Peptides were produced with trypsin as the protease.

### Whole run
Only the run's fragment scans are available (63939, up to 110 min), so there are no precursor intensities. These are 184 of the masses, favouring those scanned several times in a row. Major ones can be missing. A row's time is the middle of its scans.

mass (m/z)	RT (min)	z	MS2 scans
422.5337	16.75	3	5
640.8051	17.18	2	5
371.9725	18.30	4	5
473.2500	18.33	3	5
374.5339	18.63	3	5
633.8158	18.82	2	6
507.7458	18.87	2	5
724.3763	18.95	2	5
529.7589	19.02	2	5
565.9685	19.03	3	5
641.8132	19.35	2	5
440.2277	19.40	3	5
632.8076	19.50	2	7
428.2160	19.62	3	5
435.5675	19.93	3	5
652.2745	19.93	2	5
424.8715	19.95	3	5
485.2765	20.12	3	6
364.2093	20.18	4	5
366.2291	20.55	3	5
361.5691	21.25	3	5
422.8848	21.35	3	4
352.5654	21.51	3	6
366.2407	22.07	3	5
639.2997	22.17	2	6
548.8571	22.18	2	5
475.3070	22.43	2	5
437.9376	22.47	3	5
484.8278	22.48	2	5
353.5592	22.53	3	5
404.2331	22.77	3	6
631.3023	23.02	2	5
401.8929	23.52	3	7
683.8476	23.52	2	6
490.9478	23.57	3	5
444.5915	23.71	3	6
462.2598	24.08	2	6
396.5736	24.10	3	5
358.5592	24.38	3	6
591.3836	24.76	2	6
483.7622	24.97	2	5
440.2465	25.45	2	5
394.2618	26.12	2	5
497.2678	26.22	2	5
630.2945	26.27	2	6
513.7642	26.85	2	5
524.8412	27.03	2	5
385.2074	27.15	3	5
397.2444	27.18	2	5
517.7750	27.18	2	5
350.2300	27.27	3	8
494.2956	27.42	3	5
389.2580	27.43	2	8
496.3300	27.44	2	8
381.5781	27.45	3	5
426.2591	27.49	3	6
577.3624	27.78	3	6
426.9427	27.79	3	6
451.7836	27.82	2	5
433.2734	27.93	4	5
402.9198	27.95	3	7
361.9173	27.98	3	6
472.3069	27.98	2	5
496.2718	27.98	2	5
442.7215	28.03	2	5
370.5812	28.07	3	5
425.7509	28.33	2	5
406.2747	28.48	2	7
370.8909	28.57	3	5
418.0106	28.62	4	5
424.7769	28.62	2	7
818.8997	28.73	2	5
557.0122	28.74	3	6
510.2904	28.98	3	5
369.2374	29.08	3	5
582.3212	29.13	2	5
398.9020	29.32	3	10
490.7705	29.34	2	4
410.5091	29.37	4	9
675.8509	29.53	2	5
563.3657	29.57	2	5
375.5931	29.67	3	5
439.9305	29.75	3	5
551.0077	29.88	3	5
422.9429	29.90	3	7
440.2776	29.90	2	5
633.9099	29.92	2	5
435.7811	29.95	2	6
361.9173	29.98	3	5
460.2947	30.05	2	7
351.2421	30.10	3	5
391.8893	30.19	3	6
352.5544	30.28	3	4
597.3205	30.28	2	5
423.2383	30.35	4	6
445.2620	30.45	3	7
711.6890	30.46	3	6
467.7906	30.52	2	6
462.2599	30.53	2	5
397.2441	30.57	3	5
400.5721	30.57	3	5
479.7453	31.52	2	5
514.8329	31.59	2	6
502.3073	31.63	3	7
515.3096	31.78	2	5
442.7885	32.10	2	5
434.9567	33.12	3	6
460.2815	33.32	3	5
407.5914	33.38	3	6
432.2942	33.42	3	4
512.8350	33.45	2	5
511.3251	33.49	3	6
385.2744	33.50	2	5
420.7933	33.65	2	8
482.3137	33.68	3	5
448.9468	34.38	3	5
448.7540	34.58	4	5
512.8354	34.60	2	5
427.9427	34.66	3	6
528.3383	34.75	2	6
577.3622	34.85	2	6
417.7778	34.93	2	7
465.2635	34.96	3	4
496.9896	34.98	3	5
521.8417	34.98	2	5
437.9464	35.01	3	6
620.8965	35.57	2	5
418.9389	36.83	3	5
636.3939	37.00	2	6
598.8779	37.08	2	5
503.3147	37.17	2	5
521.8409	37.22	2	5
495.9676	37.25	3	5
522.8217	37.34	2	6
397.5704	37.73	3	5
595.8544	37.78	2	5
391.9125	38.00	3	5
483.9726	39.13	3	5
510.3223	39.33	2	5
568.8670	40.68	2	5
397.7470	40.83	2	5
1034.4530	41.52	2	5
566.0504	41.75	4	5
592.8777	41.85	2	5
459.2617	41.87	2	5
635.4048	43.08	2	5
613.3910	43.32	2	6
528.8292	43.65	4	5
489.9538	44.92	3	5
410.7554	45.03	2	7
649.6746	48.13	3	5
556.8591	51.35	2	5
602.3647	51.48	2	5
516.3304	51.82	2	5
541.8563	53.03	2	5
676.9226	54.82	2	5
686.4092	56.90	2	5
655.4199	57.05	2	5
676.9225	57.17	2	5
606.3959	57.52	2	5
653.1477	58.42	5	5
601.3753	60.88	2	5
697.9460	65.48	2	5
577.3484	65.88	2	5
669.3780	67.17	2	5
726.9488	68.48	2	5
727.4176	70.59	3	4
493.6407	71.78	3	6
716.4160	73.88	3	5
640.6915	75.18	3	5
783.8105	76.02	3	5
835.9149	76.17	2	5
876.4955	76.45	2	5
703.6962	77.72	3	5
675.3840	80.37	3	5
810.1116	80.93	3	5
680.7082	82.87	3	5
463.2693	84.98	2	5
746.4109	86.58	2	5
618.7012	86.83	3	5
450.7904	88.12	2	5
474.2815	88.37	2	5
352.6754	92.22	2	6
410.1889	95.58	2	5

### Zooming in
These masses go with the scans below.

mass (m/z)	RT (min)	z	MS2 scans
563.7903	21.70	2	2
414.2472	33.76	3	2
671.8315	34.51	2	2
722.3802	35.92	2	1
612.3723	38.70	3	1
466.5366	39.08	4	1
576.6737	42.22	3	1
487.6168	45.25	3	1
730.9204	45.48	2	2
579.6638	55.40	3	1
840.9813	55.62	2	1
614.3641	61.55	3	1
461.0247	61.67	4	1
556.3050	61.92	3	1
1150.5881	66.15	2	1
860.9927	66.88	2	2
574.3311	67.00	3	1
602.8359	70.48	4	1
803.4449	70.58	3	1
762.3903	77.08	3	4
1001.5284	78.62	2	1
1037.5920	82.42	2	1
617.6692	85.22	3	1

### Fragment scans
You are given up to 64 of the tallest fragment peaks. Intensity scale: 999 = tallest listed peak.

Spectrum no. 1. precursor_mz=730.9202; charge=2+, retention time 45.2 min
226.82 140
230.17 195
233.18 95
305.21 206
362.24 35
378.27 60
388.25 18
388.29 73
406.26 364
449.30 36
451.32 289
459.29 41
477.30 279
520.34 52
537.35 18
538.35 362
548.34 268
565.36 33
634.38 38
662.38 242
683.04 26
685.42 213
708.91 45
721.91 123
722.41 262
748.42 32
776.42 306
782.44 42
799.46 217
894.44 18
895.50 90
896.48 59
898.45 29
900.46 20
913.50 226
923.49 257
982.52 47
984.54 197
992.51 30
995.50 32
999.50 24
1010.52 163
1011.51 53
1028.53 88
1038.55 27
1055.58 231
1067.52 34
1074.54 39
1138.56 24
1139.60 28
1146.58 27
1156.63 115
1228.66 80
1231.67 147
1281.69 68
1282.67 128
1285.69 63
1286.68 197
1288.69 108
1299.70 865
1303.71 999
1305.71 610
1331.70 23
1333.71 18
Peak identities: 305.21 tag ion, 378.27 a1, 406.26 b1, 449.30 a2, 451.32 y1, 459.29 b2-H2O, 477.30 b2, 520.34 a3, 538.35 y2, 548.34 b3, 634.38 a4, 662.38 b4, 685.42 y3, 721.91 parent-H2O++, 722.41 parent-NH3++, 748.42 a5, 776.42 b5, 782.44 y4-NH3, 799.46 y4, 895.50 y5-H2O, 896.48 y5-NH3, 913.50 y5, 923.49 b6, 982.52 a7, 984.54 y6, 992.51 b7-H2O, 1010.52 b7, 1038.55 y7-NH3, 1055.58 y7
Best match: (tmtpro)-TAANNFSK(tmtpro)
Certainty: confident
Also possible: none found

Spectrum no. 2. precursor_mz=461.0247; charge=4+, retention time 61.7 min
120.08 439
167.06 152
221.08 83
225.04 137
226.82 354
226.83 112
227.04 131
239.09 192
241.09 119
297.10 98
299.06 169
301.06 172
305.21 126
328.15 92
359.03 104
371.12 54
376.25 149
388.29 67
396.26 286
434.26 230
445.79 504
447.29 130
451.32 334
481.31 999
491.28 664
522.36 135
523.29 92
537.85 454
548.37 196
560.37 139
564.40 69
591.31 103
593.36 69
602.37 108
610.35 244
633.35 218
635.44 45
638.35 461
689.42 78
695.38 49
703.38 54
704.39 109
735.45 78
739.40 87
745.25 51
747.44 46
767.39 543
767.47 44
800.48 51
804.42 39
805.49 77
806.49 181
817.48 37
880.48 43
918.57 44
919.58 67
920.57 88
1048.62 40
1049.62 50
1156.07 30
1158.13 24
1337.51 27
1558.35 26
Peak identities: 120.08 immonium F, 305.21 tag ion, 396.26 y4++, 434.26 b1, 445.79 y5++, 451.32 y1, 481.31 y6++, 491.28 b2, 537.85 y7++, 548.37 y2, 593.36 y8-H2O++, 602.37 y8++, 610.35 a3, 638.35 b3, 739.40 a4, 767.39 b4, 880.48 b5
Best match: (tmtpro)-EGFELAVSRPK(tmtpro)
Certainty: confident
Also possible: none found

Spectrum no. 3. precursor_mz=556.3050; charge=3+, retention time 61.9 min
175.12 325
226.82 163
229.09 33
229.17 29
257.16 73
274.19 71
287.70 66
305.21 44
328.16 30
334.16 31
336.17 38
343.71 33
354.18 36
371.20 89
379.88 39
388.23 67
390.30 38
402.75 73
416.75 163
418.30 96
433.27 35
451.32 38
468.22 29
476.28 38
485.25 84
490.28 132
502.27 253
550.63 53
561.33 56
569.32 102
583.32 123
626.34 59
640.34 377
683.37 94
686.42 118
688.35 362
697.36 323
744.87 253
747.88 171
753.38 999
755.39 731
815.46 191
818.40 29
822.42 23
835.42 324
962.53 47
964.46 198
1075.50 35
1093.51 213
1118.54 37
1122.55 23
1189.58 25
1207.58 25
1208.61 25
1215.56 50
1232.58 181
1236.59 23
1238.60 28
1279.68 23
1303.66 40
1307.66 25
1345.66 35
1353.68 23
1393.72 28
Peak identities: 175.12 y1, 229.09 internal NN, 257.16 y2-NH3, 274.19 y2, 287.70 b2++, 305.21 tag ion, 328.16 internal NNV, 334.16 internal FW, 336.17 y5-NH3++, 343.71 b3-NH3++, 371.20 y3-NH3, 388.23 y3, 390.30 a1, 416.75 b4++, 418.30 b1, 485.25 y4-NH3, 490.28 b5++, 502.27 y4, 550.63 parent-NH3+++, 583.32 b6++, 640.34 b7++, 686.42 b3-NH3, 688.35 y5, 697.36 b8++, 815.46 b4-NH3, 835.42 y6, 962.53 b5-NH3, 964.46 y7, 1075.50 y8-H2O, 1093.51 y8, 1232.58 y9-NH3, 1279.68 b7, 1393.72 b8
Best match: (tmtpro)-IREEFWNNVR
Certainty: confident
Also possible: none found

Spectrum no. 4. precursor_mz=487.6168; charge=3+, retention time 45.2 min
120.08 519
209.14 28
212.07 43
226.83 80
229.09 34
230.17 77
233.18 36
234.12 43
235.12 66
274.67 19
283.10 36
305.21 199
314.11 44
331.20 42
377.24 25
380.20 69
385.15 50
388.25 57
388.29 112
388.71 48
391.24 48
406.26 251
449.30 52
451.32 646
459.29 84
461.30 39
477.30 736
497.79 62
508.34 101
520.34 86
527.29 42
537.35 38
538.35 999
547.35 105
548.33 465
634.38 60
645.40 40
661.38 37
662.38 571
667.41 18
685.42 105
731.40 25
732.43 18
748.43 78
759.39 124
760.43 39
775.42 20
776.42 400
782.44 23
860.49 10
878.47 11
The same neutral mass as scan 1, at another charge and at about the same time. The peaks in common include that scan's b1, b2, b3, b4, b5, y1, y2 and y3.
Peak identities: 120.08 immonium F, 229.09 internal NN, 305.21 tag ion, 406.26 b1, 449.30 a2, 451.32 y1, 459.29 b2-H2O, 477.30 b2, 520.34 a3, 538.35 y2, 548.33 b3, 634.38 a4, 662.38 b4, 667.41 y3-H2O, 685.42 y3, 748.43 a5, 759.39 b5-NH3, 776.42 b5, 782.44 y4-NH3
Best match: (tmtpro)-TAANNFSK(tmtpro)
Certainty: confident
Also possible: none found

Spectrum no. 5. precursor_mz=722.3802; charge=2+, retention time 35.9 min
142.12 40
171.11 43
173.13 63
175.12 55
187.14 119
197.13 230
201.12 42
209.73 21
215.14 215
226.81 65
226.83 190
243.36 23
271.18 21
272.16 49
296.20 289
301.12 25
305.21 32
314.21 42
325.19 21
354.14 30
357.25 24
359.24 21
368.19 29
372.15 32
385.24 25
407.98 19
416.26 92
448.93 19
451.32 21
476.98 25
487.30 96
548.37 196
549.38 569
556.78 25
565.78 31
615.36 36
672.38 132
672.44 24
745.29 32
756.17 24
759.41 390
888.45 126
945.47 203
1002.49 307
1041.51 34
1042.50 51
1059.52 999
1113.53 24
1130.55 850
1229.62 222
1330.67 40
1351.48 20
Peak identities: 171.11 internal VA, 173.13 internal TV-CO, 175.12 y1, 187.14 a2, 197.13 b2-H2O, 201.12 internal TV, 215.14 b2, 271.18 y2-NH3, 272.16 internal TVA, 296.20 b3-H2O, 301.12 internal GGGE, 314.21 b3, 357.25 a4, 359.24 y3, 385.24 b4, 416.26 y4, 487.30 y5, 556.78 y13-H2O++, 565.78 y13++, 615.36 y6, 672.38 y7, 759.41 y8, 888.45 y9, 945.47 y10, 1002.49 y11, 1041.51 y12-H2O, 1042.50 y12-NH3, 1059.52 y12, 1113.53 y13-NH3, 1130.55 y13, 1229.62 y14, 1330.67 y15
Best match: ITVAGGGESGQAGAIR
Certainty: confident
Also possible: none found

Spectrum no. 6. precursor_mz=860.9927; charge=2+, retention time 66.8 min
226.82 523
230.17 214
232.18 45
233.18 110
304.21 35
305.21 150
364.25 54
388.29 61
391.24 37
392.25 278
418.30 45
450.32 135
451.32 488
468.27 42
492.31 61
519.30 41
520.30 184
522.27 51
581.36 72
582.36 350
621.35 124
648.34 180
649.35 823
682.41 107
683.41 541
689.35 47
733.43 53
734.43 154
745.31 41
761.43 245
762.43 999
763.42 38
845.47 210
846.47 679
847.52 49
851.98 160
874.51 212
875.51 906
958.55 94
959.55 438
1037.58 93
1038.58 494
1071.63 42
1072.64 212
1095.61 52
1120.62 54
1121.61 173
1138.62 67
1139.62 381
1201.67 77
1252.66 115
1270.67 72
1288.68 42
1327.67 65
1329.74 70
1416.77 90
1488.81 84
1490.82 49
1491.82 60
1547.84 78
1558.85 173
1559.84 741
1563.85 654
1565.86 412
Peak identities: 305.21 tag ion, 364.25 a1, 392.25 b1, 451.32 y1, 492.31 a2, 520.30 b2, 582.36 y2, 621.35 a3, 649.35 b3, 683.41 y3, 734.43 a4, 762.43 b4, 846.47 y4, 847.52 a5, 851.98 parent-H2O++, 875.51 b5, 959.55 y5, 1038.58 b6, 1072.64 y6, 1121.61 b7-H2O, 1139.62 b7, 1201.67 y7, 1252.66 b8-H2O, 1270.67 b8, 1329.74 y8
Best match: (tmtpro)-SQEIIYTMK(tmtpro)
Certainty: confident
Also possible: none found

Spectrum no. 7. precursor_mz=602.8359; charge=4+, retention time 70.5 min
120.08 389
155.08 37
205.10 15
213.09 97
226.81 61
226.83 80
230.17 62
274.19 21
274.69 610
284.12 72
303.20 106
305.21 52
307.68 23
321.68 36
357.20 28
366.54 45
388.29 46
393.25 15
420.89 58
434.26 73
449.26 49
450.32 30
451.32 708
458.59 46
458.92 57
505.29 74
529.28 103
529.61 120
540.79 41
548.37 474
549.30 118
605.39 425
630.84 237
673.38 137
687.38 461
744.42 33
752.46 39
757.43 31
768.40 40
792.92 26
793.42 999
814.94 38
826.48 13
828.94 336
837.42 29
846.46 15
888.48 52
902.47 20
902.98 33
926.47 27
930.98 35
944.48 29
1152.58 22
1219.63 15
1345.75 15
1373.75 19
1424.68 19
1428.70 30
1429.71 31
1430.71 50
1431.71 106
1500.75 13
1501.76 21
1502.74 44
Peak identities: 120.08 immonium F, 155.08 internal GP, 205.10 internal FG, 213.09 internal PD, 274.69 y2++, 284.12 internal PDA, 303.20 y3++, 305.21 tag ion, 321.68 b3++, 357.20 b4++, 366.54 b7+++, 420.89 b8+++, 434.26 b1, 451.32 y1, 458.59 b9+++, 458.92 b9+++ isotope, 505.29 b2, 529.28 b11+++, 529.61 b11+++ isotope, 540.79 b7-NH3++, 548.37 y2, 549.30 b7++, 605.39 y3, 630.84 b8++, 687.38 b9++, 752.46 y4, 793.42 b11++, 826.48 b5, 828.94 b12++, 902.47 b13++, 902.98 b13++ isotope, 930.98 b14++, 1345.75 a9, 1373.75 b9
Best match: (tmtpro)-EAHALRDYLPDAFGPK(tmtpro)
Certainty: confident
Also possible: none found

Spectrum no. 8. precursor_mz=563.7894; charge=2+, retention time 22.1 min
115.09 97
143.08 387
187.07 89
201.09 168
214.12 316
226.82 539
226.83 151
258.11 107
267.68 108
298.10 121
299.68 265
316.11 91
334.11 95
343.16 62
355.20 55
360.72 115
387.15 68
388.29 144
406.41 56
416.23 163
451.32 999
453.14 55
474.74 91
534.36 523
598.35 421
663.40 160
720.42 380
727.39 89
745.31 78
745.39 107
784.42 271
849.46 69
Peak identities: 115.09 a2, 143.08 b2, 187.07 internal EG, 201.09 internal AE, 214.12 b3, 258.11 internal AEG, 298.10 internal EGE-H2O, 316.11 internal EGE, 334.11 internal GEM(ox), 343.16 b4, 387.15 internal AEGE, 451.32 y1, 534.36 y2-CH4SO, 598.35 y2, 663.40 y3-CH4SO, 720.42 y4-CH4SO, 727.39 y3, 784.42 y4, 849.46 y5-CH4SO
Best match: AAAEGEM(ox)K(tmtpro)
Certainty: confident
Also possible: none found

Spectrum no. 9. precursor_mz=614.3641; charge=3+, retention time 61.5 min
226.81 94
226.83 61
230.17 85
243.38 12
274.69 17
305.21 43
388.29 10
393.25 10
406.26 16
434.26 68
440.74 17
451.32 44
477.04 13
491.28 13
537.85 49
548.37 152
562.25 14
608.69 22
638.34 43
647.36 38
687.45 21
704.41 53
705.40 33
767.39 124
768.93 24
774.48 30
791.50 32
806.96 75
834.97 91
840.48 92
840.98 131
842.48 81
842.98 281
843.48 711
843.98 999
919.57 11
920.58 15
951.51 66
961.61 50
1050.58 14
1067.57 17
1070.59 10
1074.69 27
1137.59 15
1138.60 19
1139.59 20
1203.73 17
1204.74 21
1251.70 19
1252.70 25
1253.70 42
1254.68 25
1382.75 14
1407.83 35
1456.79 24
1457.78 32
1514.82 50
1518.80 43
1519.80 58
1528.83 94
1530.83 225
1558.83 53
The same neutral mass as scan 2, at another charge and at about the same time. The peaks in common include that scan's b1, b2, b3, b4, y1, y2 and y7++.
Peak identities: 274.69 y2++, 305.21 tag ion, 406.26 a1, 434.26 b1, 451.32 y1, 491.28 b2, 537.85 y7++, 548.37 y2, 608.69 parent-NH3+++, 638.34 b3, 647.36 b9++, 687.45 y3-NH3, 704.41 y10++, 767.39 b4, 774.48 y4-NH3, 791.50 y4, 951.51 b6, 961.61 y6, 1050.58 b7, 1074.69 y7, 1203.73 y8, 1204.74 y8 isotope, 1407.83 y10
Best match: (tmtpro)-EGFELAVSRPK(tmtpro)
Certainty: confident
Also possible: none found

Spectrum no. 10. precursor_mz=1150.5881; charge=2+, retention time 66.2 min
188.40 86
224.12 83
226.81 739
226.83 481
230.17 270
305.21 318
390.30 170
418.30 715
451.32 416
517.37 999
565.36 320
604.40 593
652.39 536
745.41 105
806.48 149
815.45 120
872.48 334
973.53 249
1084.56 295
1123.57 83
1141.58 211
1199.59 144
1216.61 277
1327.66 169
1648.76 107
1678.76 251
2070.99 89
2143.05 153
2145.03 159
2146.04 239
Peak identities: 305.21 tag ion, 390.30 a1, 418.30 b1, 451.32 y1, 517.37 b2, 565.36 y2, 604.40 b3, 652.39 y3, 806.48 b4, 815.45 y4, 872.48 y5, 973.53 y6, 1084.56 b6, 1141.58 parent-H2O++, 1199.59 y8-NH3, 1216.61 y8, 1327.66 b8, 1678.76 y11-H2O
Best match: (tmtpro)-LVSW(ox)YDNETGYSNK(tmtpro)
Certainty: fairly confident
Also possible: none found

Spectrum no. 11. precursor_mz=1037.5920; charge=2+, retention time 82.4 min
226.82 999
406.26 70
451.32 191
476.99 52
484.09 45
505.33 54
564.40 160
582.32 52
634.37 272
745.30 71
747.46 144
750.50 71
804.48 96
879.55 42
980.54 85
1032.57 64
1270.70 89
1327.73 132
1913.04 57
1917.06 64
Peak identities: 406.26 b1, 451.32 y1, 505.33 b2, 564.40 y2, 634.37 b3, 747.46 b4, 750.50 y4, 804.48 b5, 879.55 y5, 1032.57 b7, 1270.70 y8, 1327.73 y9
Best match: (tmtpro)-TVEIGPMYESVLK(tmtpro)
Certainty: confident
Also possible: none found

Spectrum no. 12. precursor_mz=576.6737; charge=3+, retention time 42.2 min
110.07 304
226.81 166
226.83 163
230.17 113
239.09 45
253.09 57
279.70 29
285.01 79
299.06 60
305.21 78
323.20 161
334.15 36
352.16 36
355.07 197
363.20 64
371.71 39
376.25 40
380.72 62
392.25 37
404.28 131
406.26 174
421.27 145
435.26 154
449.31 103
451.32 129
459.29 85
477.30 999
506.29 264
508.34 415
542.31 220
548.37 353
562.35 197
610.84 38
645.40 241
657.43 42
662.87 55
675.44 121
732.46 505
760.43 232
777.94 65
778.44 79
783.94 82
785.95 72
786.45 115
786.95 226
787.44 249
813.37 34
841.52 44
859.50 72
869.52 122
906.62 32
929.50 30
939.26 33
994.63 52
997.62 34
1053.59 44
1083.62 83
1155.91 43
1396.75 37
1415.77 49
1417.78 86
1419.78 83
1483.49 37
Peak identities: 110.07 immonium H, 253.09 internal DH, 305.21 tag ion, 323.20 y3++, 352.16 internal HVD, 371.71 y4-H2O++, 380.72 y4++, 404.28 b1, 435.26 b6++, 451.32 y1, 508.34 y2, 542.31 b8++, 562.35 b3, 610.84 b9++, 645.40 y3, 657.43 b4-H2O, 662.87 y10++, 675.44 b4, 732.46 b5, 760.43 y4, 841.52 a6, 859.50 y5, 869.52 b6, 1053.59 y7, 1083.62 b8
Best match: (tmtpro)-VGTIGHVDHGK(tmtpro)
Certainty: confident
Also possible: none found

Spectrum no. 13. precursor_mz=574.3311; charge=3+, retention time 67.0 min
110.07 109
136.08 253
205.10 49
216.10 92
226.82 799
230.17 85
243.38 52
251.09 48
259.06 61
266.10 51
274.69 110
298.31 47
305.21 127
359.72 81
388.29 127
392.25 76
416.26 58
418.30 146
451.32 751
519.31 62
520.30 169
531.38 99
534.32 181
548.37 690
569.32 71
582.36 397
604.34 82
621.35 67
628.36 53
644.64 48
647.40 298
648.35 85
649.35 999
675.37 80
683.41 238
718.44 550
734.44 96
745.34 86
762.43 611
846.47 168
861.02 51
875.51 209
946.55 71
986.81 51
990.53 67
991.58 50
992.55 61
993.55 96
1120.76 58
Same neutral mass as scan 6, at another charge and at about the same time. Shared peaks include that scan's b2, b3, b4, b5, y1, y2, y3 and y4.
Peak identities: 136.08 immonium Y, 305.21 tag ion, 392.25 b1, 451.32 y1, 520.30 b2, 582.36 y2, 621.35 a3, 649.35 b3, 683.41 y3, 734.44 a4, 762.43 b4, 846.47 y4, 875.51 b5
Best match: (tmtpro)-SQEIIYTMK(tmtpro)
Certainty: confident
Also possible: none found

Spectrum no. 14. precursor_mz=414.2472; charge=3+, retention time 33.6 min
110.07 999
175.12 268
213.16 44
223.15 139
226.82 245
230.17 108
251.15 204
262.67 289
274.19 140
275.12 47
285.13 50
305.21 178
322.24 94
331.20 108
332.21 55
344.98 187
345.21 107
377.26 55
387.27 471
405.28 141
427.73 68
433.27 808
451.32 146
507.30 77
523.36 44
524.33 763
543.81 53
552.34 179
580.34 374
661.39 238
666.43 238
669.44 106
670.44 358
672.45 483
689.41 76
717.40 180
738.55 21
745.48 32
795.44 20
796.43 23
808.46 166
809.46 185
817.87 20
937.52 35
Peak identities: 110.07 immonium H, 175.12 y1, 213.16 internal LV, 223.15 internal HL-CO, 251.15 internal HL, 262.67 y4++, 274.19 y2, 275.12 internal HH, 285.13 internal FH, 305.21 tag ion, 331.20 y5++, 387.27 y3, 405.28 a1, 427.73 b4++, 433.27 b1, 507.30 y4-NH3, 524.33 y4, 552.34 a2, 580.34 b2, 661.39 y5, 689.41 a3, 717.40 b3, 808.46 y6
Best match: (tmtpro)-QFHHLVR
Certainty: confident
Also possible: none found

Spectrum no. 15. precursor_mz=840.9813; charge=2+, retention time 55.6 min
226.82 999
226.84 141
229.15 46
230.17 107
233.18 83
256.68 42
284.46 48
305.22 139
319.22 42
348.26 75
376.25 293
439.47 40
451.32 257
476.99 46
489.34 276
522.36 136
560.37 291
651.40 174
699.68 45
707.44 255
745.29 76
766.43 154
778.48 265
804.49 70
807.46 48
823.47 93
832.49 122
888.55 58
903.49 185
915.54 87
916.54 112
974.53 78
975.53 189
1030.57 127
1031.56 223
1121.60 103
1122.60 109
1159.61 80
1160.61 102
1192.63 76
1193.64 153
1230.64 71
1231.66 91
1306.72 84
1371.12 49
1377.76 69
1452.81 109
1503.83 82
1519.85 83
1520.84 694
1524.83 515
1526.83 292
Peak identities: 305.22 tag ion, 348.26 a1, 376.25 b1, 451.32 y1, 489.34 b2, 522.36 y2, 560.37 b3, 651.40 y3, 707.44 b4, 766.43 y4, 778.48 b5, 903.49 y5, 915.54 b6, 974.53 y6, 1030.57 b7, 1121.60 y7, 1122.60 y7 isotope, 1159.61 b8, 1160.61 b8 isotope, 1192.63 y8, 1230.64 b9
Best match: (tmtpro)-ALAFAHDEAK(tmtpro)
Certainty: confident
Also possible: none found

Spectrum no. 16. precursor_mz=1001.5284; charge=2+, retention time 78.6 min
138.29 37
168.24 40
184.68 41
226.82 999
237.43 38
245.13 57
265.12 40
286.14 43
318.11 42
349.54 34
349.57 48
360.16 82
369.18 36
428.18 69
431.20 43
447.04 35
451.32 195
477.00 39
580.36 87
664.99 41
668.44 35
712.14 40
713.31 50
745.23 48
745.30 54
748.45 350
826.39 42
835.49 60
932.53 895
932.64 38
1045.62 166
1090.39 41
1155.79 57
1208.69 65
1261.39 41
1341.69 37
Peak identities: 245.13 b2, 265.12 internal TY, 286.14 internal DAV, 318.11 internal MDA, 360.16 b3, 428.18 internal TYY, 431.20 b4, 451.32 y1, 580.36 y2, 748.45 y4, 835.49 y5, 932.53 y6, 1045.62 y7, 1208.69 y8
Best match: LMDAVTYYLPSPAEK(tmtpro)
Certainty: confident
Also possible: none found

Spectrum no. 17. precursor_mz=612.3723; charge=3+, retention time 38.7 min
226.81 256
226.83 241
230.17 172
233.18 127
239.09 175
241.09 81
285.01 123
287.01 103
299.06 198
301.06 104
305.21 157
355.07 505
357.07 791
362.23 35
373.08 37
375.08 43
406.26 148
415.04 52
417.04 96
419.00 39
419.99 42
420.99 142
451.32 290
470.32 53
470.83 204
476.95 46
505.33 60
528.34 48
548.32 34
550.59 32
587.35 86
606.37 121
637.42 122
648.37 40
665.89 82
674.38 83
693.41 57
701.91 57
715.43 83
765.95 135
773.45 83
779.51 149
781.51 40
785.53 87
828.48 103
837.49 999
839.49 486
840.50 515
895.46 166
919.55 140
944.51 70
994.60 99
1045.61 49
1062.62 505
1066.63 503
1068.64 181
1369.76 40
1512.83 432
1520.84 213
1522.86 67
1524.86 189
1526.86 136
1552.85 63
Peak identities: 305.21 tag ion, 406.26 b1, 451.32 y1, 470.83 y3++, 505.33 b2, 528.34 y4++, 606.37 b3, 665.89 y7++, 693.41 b4, 715.43 y8++, 895.46 b6
Best match: (tmtpro)-TVTSSDGK(tmtpro)K(tmtpro)
Certainty: fairly confident
Also possible: none found

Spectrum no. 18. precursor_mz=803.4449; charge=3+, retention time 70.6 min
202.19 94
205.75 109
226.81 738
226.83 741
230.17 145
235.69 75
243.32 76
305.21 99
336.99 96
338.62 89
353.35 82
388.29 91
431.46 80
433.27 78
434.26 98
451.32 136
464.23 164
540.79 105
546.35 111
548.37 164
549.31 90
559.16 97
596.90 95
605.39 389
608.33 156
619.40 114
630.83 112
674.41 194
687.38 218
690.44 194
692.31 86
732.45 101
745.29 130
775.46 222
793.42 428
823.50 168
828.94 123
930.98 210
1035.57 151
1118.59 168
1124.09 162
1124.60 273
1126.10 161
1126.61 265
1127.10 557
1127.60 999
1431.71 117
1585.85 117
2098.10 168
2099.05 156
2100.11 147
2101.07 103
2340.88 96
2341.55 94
The same neutral mass as scan 7, in a different charge state and at about the same time. The peaks in common include that scan's b8++, b9++, b11++, b12++, b14++, y1, y2 and y3.
Peak identities: 305.21 tag ion, 434.26 b1, 451.32 y1, 540.79 b7-NH3++, 548.37 y2, 549.31 b7++, 605.39 y3, 630.83 b8++, 687.38 b9++, 793.42 b11++, 823.50 y5, 828.94 b12++, 930.98 b14++, 1035.57 y7, 1585.85 b11
Best match: (tmtpro)-EAHALRDYLPDAFGPK(tmtpro)
Certainty: confident
Also possible: none found

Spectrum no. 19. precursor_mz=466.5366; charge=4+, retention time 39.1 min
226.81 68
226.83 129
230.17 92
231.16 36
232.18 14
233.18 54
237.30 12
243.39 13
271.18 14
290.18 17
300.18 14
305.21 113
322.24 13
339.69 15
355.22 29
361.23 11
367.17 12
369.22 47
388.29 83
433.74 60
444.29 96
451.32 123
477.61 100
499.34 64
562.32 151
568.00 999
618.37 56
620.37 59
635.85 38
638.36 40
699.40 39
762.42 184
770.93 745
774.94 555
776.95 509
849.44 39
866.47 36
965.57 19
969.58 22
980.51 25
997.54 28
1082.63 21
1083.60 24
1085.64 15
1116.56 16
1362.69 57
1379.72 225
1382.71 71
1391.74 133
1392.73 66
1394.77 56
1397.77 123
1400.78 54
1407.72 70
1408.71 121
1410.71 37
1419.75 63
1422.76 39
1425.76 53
Peak identities: 231.16 b1++, 305.21 tag ion, 369.22 b3++, 433.74 b4++, 451.32 y1, 499.34 y3++, 849.44 b4-NH3, 866.47 b4, 980.51 b5
Best match: (tmtpro)-RFEENK(tmtpro)K(tmtpro)
Certainty: fairly confident
Also possible: none found

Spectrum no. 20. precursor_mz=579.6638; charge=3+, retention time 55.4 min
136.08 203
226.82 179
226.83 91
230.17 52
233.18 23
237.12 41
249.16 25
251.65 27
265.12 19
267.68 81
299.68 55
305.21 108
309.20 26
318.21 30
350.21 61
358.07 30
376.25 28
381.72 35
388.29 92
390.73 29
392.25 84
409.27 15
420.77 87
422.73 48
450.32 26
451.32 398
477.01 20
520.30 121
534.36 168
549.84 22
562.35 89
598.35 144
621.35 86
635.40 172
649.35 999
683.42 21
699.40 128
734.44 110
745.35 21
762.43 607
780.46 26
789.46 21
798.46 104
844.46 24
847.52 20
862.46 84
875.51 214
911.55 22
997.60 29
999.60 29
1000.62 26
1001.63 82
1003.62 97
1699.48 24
Compared with scan 13, the neutral mass is about 16.00 Da heavier. The peaks in common include that scan's b1, b2, b3, b4, b5 and y1. Shifted by that mass: that scan's y2 to 598.35, y3 to 699.40, y4 to 862.46.
Peak identities: 136.08 immonium Y, 237.12 internal YT-CO, 265.12 internal YT, 267.68 y2-CH4SO++, 299.68 y2++, 305.21 tag ion, 318.21 y3-CH4SO++, 350.21 y3++, 392.25 b1, 422.73 y4-H2O++, 451.32 y1, 520.30 b2, 534.36 y2-CH4SO, 598.35 y2, 621.35 a3, 635.40 y3-CH4SO, 649.35 b3, 699.40 y3, 734.44 a4, 762.43 b4, 798.46 y4-CH4SO, 844.46 y4-H2O, 847.52 a5, 862.46 y4, 875.51 b5, 911.55 y5-CH4SO
Best match: (tmtpro)-SQEIIYTM(ox)K(tmtpro)
Certainty: confident
Also possible: none found

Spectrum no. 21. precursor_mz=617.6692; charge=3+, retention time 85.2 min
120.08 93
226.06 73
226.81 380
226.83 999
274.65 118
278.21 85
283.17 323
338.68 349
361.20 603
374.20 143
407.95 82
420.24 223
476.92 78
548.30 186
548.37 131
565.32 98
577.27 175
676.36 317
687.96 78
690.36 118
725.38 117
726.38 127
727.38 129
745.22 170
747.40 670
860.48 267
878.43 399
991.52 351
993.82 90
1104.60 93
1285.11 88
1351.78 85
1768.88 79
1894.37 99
Peak identities: 361.20 y2, 420.24 b1, 548.30 b2, 577.27 y4, 676.36 b3, 690.36 y5, 747.40 b4, 860.48 b5, 878.43 y7, 991.52 y8, 1104.60 y9
Best match: (tmtpro)-DQQALISTLTDWR
Certainty: confident
Also possible: none found

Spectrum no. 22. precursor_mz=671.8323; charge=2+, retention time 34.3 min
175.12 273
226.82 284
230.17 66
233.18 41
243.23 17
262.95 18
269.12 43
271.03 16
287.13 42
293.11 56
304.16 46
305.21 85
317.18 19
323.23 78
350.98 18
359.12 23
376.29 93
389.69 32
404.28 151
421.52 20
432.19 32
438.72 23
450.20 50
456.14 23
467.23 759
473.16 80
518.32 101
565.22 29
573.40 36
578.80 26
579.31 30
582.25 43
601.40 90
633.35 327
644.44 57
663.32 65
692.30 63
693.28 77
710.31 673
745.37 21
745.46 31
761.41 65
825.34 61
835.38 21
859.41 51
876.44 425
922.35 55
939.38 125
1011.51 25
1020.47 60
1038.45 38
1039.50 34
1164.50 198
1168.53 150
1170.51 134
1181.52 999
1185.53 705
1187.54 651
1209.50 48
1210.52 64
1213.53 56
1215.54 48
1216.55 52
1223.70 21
Peak identities: 175.12 y1, 287.13 y2-NH3, 293.11 internal YE, 304.16 y2, 305.21 tag ion, 359.12 internal DQD, 376.29 a1, 404.28 b1, 450.20 y3-NH3, 467.23 y3, 473.16 internal NDQD, 518.32 b2, 565.22 y4-NH3, 582.25 y4, 633.35 b3, 663.32 parent-NH3++, 692.30 y5-H2O, 693.28 y5-NH3, 710.31 y5, 761.41 b4, 825.34 y6, 859.41 b5-NH3, 876.44 b5, 922.35 y7-NH3, 939.38 y7, 1011.51 a6, 1039.50 b6
Best match: (tmtpro)-VNDQDYER
Certainty: confident
Also possible: none found

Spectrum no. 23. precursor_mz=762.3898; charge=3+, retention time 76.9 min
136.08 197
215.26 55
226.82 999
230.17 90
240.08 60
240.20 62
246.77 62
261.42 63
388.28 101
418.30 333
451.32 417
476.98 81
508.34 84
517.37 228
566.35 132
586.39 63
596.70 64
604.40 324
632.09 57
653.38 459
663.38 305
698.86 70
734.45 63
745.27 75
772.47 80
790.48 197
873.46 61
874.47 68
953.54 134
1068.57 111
Compared with scan 10, the neutral mass is about 15.01 Da lighter. Recurring here: that scan's b1, b2, b3 and y1.
Peak identities: 136.08 immonium Y, 418.30 b1, 451.32 y1, 517.37 b2, 566.35 y2, 586.39 b3-H2O, 604.40 b3, 653.38 y3, 772.47 b4-H2O, 790.48 b4, 873.46 y5, 874.47 y5 isotope, 953.54 b5, 1068.57 b6
Best match: (tmtpro)-LVSWYDNETGYSN(deam)K(tmtpro)
Certainty: confident
Also possible: none found

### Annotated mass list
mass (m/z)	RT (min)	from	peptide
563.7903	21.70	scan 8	AAAEGEM(ox)K(tmtpro)
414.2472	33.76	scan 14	(tmtpro)-QFHHLVR
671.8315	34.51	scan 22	(tmtpro)-VNDQDYER
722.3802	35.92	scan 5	ITVAGGGESGQAGAIR
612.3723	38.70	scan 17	(tmtpro)-TVTSSDGK(tmtpro)K(tmtpro)
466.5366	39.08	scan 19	(tmtpro)-RFEENK(tmtpro)K(tmtpro)
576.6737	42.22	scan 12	(tmtpro)-VGTIGHVDHGK(tmtpro)
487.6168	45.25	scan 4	(tmtpro)-TAANNFSK(tmtpro)
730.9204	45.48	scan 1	(tmtpro)-TAANNFSK(tmtpro)
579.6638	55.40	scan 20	(tmtpro)-SQEIIYTM(ox)K(tmtpro)
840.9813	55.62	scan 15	(tmtpro)-ALAFAHDEAK(tmtpro)
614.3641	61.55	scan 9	(tmtpro)-EGFELAVSRPK(tmtpro)
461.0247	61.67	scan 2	(tmtpro)-EGFELAVSRPK(tmtpro)
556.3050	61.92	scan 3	(tmtpro)-IREEFWNNVR
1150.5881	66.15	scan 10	(tmtpro)-LVSW(ox)YDNETGYSNK(tmtpro)
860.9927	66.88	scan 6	(tmtpro)-SQEIIYTMK(tmtpro)
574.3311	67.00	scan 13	(tmtpro)-SQEIIYTMK(tmtpro)
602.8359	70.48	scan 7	(tmtpro)-EAHALRDYLPDAFGPK(tmtpro)
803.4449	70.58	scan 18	(tmtpro)-EAHALRDYLPDAFGPK(tmtpro)
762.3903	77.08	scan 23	(tmtpro)-LVSWYDNETGYSN(deam)K(tmtpro)
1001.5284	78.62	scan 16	LMDAVTYYLPSPAEK(tmtpro)
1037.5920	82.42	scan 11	(tmtpro)-TVEIGPMYESVLK(tmtpro)
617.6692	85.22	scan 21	(tmtpro)-DQQALISTLTDWR